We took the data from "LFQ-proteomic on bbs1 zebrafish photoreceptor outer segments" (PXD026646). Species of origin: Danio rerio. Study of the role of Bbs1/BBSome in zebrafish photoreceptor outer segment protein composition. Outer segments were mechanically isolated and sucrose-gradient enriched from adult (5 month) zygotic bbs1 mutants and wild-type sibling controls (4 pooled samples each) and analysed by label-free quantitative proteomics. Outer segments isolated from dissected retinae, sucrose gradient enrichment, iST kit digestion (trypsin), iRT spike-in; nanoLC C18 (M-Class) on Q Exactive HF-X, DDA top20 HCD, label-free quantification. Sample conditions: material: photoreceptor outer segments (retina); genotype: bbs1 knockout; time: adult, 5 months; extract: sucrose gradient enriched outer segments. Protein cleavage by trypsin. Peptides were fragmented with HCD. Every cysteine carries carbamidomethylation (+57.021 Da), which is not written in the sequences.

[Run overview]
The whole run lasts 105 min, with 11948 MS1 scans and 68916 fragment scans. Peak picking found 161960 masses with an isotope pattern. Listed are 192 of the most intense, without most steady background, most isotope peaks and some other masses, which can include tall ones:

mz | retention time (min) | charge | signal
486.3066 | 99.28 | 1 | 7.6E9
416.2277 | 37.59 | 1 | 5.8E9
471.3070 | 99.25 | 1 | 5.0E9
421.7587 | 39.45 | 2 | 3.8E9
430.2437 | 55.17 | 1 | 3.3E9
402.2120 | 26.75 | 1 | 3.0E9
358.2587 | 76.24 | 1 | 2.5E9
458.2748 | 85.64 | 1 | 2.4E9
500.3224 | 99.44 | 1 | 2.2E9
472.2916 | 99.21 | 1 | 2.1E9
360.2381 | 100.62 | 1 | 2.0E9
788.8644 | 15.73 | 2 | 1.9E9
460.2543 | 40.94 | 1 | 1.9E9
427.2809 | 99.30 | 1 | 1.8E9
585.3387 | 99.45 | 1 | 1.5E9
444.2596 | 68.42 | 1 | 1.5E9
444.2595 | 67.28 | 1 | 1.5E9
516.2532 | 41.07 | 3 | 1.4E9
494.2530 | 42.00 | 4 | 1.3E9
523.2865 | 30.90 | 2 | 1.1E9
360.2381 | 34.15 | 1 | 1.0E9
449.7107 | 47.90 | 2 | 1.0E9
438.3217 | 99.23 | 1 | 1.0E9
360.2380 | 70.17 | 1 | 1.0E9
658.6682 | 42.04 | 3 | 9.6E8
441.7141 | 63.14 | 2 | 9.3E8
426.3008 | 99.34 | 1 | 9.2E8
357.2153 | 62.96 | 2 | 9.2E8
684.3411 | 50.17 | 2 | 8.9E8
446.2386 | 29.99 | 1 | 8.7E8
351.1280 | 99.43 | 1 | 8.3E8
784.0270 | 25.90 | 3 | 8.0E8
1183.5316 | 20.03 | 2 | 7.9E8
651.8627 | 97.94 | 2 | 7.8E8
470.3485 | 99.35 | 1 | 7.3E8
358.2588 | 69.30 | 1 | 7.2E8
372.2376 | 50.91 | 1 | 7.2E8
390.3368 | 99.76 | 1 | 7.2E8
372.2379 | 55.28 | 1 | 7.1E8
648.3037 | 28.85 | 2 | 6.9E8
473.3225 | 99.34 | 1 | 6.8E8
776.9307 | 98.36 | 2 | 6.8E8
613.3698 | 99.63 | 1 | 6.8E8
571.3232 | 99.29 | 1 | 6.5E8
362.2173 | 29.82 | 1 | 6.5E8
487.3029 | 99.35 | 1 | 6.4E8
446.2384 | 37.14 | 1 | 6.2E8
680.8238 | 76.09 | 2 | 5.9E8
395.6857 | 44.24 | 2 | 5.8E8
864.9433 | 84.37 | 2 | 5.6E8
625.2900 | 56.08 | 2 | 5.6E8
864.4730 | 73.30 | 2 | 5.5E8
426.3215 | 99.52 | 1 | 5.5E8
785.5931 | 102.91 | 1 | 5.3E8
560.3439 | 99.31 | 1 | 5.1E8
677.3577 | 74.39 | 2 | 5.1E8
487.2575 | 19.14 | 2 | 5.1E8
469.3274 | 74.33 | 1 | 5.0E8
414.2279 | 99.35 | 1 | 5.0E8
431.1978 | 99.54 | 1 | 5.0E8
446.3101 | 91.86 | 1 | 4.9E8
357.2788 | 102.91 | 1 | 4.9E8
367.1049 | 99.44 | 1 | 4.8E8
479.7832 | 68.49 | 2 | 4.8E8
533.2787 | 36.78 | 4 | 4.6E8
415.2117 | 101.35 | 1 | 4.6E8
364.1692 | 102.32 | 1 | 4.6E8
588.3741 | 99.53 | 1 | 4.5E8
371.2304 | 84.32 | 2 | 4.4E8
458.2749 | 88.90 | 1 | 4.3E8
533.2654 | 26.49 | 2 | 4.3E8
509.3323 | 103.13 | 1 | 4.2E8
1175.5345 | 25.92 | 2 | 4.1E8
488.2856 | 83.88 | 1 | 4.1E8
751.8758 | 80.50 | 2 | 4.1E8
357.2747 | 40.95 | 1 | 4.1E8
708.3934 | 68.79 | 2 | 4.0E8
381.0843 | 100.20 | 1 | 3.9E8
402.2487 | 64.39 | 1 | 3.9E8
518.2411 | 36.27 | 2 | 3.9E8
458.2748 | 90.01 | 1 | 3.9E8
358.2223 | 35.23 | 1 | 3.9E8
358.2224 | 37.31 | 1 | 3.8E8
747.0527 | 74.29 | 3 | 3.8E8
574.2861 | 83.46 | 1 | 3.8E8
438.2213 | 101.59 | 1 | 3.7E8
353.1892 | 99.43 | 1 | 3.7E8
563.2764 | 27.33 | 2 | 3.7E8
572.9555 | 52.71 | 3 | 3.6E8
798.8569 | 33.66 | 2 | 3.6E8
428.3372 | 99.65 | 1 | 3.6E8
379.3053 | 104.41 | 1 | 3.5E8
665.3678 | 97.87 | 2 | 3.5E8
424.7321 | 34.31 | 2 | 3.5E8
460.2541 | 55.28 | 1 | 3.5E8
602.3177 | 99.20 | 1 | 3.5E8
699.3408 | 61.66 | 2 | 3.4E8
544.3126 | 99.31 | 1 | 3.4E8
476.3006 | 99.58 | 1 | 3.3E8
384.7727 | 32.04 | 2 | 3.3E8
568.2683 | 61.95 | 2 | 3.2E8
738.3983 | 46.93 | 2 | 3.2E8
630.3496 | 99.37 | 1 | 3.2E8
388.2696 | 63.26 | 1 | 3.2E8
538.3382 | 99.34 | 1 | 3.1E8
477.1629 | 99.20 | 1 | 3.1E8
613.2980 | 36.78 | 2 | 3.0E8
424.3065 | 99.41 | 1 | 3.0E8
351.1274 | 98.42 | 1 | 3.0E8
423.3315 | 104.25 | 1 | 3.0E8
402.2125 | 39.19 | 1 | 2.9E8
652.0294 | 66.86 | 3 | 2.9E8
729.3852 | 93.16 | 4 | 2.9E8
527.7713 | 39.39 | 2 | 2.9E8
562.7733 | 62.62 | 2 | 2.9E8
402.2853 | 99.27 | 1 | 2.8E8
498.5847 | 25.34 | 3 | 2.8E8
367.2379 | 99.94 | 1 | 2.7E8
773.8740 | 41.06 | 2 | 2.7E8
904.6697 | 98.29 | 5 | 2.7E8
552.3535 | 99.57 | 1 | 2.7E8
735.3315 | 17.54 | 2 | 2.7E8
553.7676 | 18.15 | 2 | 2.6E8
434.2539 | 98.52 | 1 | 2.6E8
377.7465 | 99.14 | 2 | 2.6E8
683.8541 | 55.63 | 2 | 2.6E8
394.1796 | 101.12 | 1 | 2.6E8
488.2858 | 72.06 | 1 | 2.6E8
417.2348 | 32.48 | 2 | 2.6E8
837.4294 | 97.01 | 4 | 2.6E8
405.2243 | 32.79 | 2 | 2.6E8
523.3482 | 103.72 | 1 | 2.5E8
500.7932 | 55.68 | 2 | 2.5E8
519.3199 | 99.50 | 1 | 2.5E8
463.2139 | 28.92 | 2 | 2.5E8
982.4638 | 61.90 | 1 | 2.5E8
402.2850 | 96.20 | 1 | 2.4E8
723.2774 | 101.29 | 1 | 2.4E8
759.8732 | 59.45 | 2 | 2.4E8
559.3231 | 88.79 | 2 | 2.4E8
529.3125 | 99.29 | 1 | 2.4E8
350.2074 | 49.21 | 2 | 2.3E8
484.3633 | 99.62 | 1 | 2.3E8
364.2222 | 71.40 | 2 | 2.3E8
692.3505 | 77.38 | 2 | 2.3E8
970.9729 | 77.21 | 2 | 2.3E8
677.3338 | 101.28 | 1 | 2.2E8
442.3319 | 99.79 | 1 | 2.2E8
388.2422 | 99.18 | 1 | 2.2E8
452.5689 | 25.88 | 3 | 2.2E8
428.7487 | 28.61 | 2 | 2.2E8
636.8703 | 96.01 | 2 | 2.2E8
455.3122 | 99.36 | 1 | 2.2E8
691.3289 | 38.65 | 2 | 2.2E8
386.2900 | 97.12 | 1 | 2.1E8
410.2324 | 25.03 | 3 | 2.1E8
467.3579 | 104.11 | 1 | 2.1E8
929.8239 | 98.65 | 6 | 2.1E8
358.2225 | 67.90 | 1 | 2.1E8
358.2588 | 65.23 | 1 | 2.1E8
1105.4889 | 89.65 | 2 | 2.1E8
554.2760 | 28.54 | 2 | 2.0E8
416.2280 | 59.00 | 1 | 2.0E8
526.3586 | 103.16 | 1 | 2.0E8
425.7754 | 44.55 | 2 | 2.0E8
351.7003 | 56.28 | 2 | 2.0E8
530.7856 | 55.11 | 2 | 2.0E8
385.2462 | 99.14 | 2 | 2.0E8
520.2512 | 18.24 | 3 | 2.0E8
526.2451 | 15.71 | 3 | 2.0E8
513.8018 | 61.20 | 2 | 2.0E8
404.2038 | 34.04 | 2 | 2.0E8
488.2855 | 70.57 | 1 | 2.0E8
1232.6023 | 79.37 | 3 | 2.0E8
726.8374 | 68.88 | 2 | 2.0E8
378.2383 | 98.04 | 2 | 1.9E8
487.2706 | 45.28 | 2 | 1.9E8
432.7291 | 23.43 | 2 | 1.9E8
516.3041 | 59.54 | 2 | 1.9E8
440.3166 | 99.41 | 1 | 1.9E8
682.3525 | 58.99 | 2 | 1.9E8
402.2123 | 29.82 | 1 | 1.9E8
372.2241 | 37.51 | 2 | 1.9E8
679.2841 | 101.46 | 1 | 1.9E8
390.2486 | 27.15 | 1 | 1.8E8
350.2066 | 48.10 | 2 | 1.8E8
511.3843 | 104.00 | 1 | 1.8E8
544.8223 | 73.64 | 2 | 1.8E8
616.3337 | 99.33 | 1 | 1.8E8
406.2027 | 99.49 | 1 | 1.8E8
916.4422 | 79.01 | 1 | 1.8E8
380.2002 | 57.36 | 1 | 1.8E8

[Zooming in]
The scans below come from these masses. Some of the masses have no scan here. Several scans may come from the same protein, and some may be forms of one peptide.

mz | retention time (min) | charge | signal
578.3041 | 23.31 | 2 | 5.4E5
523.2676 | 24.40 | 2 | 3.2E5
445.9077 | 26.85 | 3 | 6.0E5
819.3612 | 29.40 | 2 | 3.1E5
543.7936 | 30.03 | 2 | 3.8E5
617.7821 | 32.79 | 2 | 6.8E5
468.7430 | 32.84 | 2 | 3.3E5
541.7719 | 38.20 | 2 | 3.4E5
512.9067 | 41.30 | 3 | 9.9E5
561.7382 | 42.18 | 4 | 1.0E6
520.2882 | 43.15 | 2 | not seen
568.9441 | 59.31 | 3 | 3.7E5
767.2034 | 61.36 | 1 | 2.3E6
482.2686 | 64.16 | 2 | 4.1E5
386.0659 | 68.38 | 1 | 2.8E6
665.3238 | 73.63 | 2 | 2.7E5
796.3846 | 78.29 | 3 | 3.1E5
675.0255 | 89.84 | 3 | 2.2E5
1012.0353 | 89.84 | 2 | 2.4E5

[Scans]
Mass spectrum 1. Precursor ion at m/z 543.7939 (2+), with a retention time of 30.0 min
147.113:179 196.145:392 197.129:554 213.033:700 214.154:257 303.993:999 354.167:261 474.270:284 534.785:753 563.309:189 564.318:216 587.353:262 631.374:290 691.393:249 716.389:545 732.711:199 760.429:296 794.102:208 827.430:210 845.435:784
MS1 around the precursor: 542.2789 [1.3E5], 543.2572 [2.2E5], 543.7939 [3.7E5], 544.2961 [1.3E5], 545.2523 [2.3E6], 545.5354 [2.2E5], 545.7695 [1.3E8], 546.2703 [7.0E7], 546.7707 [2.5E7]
Putative peptide: QLEELQQAK 0.99
Peak identities:
147.113 → y1
474.270 → y4
587.353 → y5
716.389 → y6
845.435 → y7
827.430 → y7-H2O
354.167 → b3-NH3
214.154 → a2
534.785 → precursor-H2O^2

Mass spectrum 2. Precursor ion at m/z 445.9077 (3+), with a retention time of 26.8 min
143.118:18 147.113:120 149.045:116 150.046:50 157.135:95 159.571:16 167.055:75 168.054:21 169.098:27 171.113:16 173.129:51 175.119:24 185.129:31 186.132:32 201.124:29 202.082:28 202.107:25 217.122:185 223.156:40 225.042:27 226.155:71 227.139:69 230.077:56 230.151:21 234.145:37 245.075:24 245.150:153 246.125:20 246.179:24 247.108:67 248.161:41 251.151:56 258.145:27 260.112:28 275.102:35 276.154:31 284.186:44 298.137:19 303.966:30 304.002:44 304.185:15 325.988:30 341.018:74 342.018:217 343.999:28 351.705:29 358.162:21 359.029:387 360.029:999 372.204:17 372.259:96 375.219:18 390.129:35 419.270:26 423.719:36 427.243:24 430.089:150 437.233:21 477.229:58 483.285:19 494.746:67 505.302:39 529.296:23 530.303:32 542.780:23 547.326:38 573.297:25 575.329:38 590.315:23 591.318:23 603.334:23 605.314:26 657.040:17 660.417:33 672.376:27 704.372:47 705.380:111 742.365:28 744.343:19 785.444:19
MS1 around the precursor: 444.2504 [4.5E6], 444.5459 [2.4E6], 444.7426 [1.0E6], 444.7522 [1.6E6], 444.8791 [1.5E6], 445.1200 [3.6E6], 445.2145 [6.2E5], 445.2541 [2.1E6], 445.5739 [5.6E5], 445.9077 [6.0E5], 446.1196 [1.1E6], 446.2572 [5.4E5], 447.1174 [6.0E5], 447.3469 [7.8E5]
Putative peptide: HLTQLHEEISK selected as M+1 0.45
Peak identities:
147.113 → y1
234.145 → y2
605.314 → y5
742.365 → y6
542.780 → y9^2
251.151 → b2
494.746 → b8^2
217.122 → y2-NH3
590.315 → y10-H2O^2
575.329 → b5-H2O
223.156 → a2

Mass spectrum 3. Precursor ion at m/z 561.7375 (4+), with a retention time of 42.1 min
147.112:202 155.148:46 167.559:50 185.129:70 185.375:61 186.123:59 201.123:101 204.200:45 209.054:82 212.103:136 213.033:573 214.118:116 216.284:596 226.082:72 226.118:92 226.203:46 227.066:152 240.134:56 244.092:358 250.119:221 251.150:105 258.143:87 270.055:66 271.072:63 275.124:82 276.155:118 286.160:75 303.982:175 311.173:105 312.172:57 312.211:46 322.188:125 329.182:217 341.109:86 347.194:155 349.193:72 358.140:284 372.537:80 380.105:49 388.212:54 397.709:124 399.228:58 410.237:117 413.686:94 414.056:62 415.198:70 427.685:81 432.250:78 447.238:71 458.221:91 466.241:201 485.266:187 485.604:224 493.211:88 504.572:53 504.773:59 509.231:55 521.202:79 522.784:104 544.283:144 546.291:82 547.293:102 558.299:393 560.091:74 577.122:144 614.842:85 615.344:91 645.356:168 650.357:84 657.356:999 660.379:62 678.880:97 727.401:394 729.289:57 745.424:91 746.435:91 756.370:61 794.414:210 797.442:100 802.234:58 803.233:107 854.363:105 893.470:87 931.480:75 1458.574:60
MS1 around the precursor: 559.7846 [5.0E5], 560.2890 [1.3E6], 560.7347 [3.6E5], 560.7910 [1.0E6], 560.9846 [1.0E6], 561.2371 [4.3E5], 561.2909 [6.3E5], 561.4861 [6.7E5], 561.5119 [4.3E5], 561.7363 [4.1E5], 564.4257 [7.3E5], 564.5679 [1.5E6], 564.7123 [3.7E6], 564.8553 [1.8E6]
Putative peptide: unidentified

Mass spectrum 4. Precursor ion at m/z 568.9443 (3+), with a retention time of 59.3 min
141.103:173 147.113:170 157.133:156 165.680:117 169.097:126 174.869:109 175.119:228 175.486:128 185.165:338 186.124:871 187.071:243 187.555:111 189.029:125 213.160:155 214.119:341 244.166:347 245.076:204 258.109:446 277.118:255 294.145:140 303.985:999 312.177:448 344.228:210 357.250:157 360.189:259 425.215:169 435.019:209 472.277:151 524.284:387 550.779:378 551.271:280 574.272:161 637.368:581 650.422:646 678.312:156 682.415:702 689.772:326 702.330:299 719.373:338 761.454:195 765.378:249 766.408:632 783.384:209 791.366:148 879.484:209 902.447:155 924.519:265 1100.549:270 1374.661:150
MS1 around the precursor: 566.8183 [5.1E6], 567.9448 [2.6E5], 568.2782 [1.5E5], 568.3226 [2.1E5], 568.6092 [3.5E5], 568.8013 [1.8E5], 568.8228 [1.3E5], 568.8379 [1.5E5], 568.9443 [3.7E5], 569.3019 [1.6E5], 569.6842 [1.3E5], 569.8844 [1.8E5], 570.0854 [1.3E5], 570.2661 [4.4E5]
Putative peptide: NVFENPTTVQFDHR selected as M+1 0.99
Peak identities:
175.119 → y1
312.177 → y2
574.272 → y4
702.330 → y5
902.447 → y7
1100.549 → y9
550.779 → y9^2
214.119 → b2
783.384 → y6-H2O
186.124 → a2

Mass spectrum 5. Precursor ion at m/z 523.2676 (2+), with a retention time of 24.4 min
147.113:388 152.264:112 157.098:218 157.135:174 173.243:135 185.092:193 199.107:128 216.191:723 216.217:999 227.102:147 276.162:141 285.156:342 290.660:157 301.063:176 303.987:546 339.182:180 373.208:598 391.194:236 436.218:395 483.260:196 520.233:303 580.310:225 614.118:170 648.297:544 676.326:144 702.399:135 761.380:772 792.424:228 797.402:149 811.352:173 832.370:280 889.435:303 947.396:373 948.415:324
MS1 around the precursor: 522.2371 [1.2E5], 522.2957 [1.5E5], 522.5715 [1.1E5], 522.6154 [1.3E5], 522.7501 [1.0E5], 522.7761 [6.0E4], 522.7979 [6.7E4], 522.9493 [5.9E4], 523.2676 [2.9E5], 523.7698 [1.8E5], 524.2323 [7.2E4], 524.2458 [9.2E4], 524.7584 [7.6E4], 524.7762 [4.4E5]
Putative peptide: GVQLQESER 0.99
Peak identities:
391.194 → y3
520.233 → y4
648.297 → y5
761.380 → y6
889.435 → y7
157.098 → b2
285.156 → b3
436.218 → y7-H2O^2

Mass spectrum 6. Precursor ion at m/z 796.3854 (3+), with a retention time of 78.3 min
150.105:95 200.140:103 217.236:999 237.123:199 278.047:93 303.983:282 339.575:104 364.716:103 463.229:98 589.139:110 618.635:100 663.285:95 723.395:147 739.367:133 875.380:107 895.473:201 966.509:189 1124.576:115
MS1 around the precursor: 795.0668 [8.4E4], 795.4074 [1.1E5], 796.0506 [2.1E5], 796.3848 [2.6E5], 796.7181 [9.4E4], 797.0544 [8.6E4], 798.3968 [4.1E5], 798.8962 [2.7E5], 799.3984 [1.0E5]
Putative peptide: TYNTNAQVPDSAGTATAFLCGVK selected as M+1 0.60
Peak identities:
463.229 → y4
723.395 → y6
895.473 → y8
966.509 → y9
1124.576 → y11
875.380 → b8-NH3
237.123 → a2

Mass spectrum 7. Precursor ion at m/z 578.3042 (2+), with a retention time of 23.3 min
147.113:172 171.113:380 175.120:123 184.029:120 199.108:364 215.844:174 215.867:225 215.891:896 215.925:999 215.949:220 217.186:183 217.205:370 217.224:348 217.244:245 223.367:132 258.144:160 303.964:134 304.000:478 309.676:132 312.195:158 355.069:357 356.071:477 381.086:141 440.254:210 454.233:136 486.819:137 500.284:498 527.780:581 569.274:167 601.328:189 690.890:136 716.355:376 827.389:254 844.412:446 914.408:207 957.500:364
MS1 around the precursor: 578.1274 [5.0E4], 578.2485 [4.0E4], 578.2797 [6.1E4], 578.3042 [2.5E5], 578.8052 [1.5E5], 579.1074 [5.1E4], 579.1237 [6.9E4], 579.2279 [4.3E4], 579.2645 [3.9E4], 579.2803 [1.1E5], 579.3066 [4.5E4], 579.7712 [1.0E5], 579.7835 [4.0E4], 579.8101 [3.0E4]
Putative peptide: TPLQDTPQQK 0.99
Peak identities:
147.113 → y1
500.284 → y4
601.328 → y5
716.355 → y6
844.412 → y7
957.500 → y8
527.780 → y9^2
199.108 → b2
312.195 → b3
440.254 → b4
258.144 → y2-NH3
827.389 → y7-NH3
171.113 → a2
454.233 → internal-PLQD

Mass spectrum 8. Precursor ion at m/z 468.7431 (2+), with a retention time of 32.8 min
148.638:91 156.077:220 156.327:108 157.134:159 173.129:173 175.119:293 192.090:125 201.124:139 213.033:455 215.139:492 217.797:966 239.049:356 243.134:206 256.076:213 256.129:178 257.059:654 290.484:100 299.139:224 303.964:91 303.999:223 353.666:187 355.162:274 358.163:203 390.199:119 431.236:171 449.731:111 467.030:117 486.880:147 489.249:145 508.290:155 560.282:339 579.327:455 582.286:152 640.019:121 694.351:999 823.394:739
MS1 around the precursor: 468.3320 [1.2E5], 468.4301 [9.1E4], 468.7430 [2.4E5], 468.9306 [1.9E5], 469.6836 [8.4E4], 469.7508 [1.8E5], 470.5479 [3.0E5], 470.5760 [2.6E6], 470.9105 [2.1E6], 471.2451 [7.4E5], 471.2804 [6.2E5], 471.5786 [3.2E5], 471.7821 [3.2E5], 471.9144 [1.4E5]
Putative peptide: IEDAGIYR 0.98
Peak identities:
175.119 → y1
508.290 → y4
579.327 → y5
694.351 → y6
823.394 → y7
243.134 → b2
358.163 → b3
215.139 → a2

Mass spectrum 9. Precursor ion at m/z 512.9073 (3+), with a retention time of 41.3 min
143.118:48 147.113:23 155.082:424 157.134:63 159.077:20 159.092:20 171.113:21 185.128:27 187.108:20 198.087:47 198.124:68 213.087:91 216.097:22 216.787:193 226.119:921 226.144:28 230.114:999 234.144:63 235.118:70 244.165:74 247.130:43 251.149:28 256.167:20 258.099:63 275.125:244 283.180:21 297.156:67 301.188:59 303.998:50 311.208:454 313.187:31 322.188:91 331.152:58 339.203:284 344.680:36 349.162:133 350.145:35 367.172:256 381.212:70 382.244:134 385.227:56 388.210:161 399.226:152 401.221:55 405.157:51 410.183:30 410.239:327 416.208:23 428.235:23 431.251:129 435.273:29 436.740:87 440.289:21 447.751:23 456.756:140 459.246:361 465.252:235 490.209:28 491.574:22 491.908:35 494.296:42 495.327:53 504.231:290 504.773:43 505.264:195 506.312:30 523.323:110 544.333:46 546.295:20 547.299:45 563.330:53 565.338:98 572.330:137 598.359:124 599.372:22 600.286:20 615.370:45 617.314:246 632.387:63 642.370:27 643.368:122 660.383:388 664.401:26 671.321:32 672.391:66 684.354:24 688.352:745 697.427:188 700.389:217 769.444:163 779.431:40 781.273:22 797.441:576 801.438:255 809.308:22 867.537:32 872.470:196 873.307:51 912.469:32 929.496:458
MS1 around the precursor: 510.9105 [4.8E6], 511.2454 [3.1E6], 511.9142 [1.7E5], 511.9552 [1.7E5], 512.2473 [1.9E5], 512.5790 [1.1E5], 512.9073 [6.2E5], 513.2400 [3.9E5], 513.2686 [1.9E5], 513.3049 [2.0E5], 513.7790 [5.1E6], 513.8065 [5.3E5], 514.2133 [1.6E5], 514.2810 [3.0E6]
Putative peptide: M(ox)ETHGGEDVAIFSK 0.90
Peak identities:
147.113 → y1
234.144 → y2
381.212 → y3
494.296 → y4
565.338 → y5
664.401 → y6
779.431 → y7
258.099 → b4^2
873.307 → b8
213.087 → b2-CH4SO
809.308 → b8-CH4SO
491.574 → precursor-CH4SO^3
491.908 → precursor-CH4SO^3 iso1

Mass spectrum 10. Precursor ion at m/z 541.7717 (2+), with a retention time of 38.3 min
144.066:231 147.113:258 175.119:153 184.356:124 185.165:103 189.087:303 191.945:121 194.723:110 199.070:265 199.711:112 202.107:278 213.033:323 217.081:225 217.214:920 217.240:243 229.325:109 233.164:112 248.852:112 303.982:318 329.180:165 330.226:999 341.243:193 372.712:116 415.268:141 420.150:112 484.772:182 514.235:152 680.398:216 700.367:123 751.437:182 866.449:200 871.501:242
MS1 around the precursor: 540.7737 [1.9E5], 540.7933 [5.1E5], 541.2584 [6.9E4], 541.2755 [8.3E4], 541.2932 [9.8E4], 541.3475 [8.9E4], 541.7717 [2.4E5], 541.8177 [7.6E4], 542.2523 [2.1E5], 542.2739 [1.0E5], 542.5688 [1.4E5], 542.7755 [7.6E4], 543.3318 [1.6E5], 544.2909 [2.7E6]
Putative peptide: DTDAGLYTVK 0.85
Peak identities:
147.113 → y1
680.398 → y6
751.437 → y7
866.449 → y8
217.081 → b2
199.070 → b2-H2O
189.087 → a2

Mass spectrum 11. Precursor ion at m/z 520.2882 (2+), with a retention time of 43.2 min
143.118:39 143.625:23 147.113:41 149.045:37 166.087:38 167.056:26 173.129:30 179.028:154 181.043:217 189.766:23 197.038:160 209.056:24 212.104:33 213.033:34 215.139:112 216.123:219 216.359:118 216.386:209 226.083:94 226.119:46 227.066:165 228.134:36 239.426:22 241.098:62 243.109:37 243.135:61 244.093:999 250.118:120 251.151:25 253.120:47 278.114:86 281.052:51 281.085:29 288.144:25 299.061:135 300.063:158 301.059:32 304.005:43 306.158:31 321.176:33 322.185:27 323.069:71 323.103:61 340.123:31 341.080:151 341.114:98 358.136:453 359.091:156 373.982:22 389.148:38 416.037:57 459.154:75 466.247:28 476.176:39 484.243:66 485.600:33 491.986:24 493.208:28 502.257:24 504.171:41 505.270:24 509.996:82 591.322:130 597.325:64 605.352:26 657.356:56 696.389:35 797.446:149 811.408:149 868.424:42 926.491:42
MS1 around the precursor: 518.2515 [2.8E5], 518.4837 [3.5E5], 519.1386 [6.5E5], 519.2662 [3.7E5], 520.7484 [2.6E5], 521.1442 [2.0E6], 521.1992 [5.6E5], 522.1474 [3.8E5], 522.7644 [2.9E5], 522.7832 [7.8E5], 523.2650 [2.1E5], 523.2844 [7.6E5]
Putative peptide: LETVLYSSK 0.90
Peak identities:
147.113 → y1
321.176 → y3
484.243 → y4
597.325 → y5
696.389 → y6
797.446 → y7
926.491 → y8
243.135 → b2
215.139 → a2

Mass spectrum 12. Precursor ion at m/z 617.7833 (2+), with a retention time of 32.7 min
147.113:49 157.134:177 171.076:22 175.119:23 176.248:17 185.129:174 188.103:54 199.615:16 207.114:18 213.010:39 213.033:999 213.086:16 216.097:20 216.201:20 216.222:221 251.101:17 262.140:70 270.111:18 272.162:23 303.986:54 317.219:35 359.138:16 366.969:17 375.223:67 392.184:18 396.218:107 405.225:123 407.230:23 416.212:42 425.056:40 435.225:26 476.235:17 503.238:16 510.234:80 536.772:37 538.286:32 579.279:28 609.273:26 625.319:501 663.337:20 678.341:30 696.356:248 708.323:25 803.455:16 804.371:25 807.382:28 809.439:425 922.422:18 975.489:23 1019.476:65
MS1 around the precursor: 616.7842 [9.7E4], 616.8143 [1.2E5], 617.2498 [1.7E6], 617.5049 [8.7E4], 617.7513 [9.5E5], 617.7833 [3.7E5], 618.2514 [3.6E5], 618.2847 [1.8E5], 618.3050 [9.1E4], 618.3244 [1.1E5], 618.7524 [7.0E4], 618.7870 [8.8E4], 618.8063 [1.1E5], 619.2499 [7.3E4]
Putative peptide: NTPDVEYPGDK 0.90
Peak identities:
147.113 → y1
262.140 → y2
416.212 → y4
579.279 → y5
708.323 → y6
807.382 → y7
922.422 → y8
1019.476 → y9
510.234 → y9^2
216.097 → b2
188.103 → a2
609.273 → precursor-NH3^2

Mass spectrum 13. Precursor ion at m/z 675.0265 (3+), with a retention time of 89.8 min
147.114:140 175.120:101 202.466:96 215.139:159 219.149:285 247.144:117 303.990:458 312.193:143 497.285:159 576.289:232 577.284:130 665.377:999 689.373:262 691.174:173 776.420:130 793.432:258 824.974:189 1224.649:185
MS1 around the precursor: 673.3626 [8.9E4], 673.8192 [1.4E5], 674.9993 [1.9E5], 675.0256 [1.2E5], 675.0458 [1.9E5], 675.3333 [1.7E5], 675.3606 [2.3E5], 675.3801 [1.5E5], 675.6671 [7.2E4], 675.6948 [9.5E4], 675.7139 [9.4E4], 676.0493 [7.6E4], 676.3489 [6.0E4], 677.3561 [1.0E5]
Putative peptide: LTSSWDVLQSIQPAPQPR 0.90
Peak identities:
175.120 → y1
497.285 → y4
665.377 → y6
793.432 → y7
215.139 → b2
776.420 → y7-NH3

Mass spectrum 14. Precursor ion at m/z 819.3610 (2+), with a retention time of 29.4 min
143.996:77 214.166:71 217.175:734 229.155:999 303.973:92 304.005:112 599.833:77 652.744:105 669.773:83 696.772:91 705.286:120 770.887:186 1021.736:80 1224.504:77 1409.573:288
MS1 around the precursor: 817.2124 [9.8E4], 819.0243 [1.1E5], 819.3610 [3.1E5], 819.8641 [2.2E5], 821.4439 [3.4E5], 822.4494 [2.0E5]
Putative peptide: ANGENDHSPTSNNAPL 0.60
Peak identities:
229.155 → y2
1224.504 → b12
669.773 → b13^2
1409.573 → b14
705.286 → b14^2
696.772 → b14-NH3^2

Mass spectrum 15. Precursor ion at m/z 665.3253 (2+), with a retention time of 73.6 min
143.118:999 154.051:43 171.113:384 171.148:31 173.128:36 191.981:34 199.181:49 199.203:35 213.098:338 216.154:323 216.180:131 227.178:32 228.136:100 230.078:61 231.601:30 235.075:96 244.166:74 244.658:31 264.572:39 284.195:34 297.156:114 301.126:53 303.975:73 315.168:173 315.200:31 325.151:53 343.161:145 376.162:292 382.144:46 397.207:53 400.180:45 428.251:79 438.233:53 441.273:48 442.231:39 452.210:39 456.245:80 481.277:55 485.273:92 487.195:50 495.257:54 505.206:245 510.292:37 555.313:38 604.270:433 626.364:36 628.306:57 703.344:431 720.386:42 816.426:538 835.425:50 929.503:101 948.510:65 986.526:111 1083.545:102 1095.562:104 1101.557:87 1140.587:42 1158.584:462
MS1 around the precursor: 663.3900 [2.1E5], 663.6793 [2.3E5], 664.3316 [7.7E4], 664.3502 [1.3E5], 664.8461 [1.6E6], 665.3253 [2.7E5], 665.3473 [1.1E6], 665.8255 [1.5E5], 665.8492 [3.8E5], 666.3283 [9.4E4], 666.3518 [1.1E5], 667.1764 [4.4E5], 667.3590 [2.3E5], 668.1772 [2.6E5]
Putative peptide: SM(ox)FLDIEYAPK 0.90
Peak identities:
244.166 → y2
315.200 → y3
720.386 → y6
835.425 → y7
948.510 → y8
1095.562 → y9
235.075 → b2
382.144 → b3

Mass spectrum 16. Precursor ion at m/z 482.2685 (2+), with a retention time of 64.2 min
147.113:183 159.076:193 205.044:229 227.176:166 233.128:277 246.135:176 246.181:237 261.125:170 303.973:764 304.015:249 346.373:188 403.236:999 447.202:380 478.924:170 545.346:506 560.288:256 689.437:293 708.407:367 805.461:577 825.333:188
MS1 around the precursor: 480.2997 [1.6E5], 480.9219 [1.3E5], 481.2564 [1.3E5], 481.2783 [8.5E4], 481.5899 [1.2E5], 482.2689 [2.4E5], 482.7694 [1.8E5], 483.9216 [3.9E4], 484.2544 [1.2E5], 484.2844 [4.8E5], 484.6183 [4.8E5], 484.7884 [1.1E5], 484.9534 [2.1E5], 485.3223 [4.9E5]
Putative peptide: GTPYWIVK 0.99
Peak identities:
147.113 → y1
246.181 → y2
545.346 → y4
708.407 → y5
805.461 → y6
403.236 → y6^2
159.076 → b2
233.128 → internal-PY-CO
261.125 → internal-PY
447.202 → internal-PYW
560.288 → internal-PYWI

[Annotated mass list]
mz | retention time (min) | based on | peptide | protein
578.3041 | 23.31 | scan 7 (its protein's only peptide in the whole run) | TPLQDTPQQK | UPF0729 protein C18orf32 homolog (P0C8Y2) (rests on one peptide)
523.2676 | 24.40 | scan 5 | GVQLQESER | ncam2b
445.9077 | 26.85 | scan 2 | HLTQLHEEISK selected as M+1 (only a guess) | wu:fi37e09, if the peptide is right
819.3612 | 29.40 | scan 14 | ANGENDHSPTSNNAPL (uncertain) | tpd52l2a, if the peptide is right
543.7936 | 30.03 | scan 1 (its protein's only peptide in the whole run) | QLEELQQAK | cryl1 (rests on one peptide)
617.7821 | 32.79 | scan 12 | NTPDVEYPGDK | alpl
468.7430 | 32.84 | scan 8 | IEDAGIYR | ncam2b
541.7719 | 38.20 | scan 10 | DTDAGLYTVK | wu:fi37e09
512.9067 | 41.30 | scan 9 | M(ox)ETHGGEDVAIFSK | alpl
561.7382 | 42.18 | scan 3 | unknown | -
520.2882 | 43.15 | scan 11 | LETVLYSSK | ca14
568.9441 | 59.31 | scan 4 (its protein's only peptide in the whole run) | NVFENPTTVQFDHR selected as M+1 | cox15 (rests on one peptide)
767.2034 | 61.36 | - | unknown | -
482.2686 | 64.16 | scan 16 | GTPYWIVK | ctsh
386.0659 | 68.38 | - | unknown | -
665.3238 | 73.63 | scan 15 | SM(ox)FLDIEYAPK | ncam2b
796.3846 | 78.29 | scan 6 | TYNTNAQVPDSAGTATAFLCGVK selected as M+1 (uncertain) | alpl, if the peptide is right
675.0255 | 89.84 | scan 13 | LTSSWDVLQSIQPAPQPR | ca14
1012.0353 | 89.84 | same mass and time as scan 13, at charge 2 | LTSSWDVLQSIQPAPQPR | ca14

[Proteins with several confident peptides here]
- Scans 5, 8 and 15: 3 peptides of Neural cell adhesion molecule 2 (ncam2b, Q90YM0). These scans cover residues 84-91, 246-254 and 390-400 of its 795 residues.
- Scans 9 and 12: 2 peptides of Alkaline phosphatase (alpl, F1Q5B5). These scans cover residues 267-277 and 487-500 of its 561 residues. Scan 6 may belong here too.
- Scans 11 and 13: 2 peptides of carbonic anhydrase (ca14, F8W4I7). These scans cover residues 249-257 and 325-342 of its 373 residues.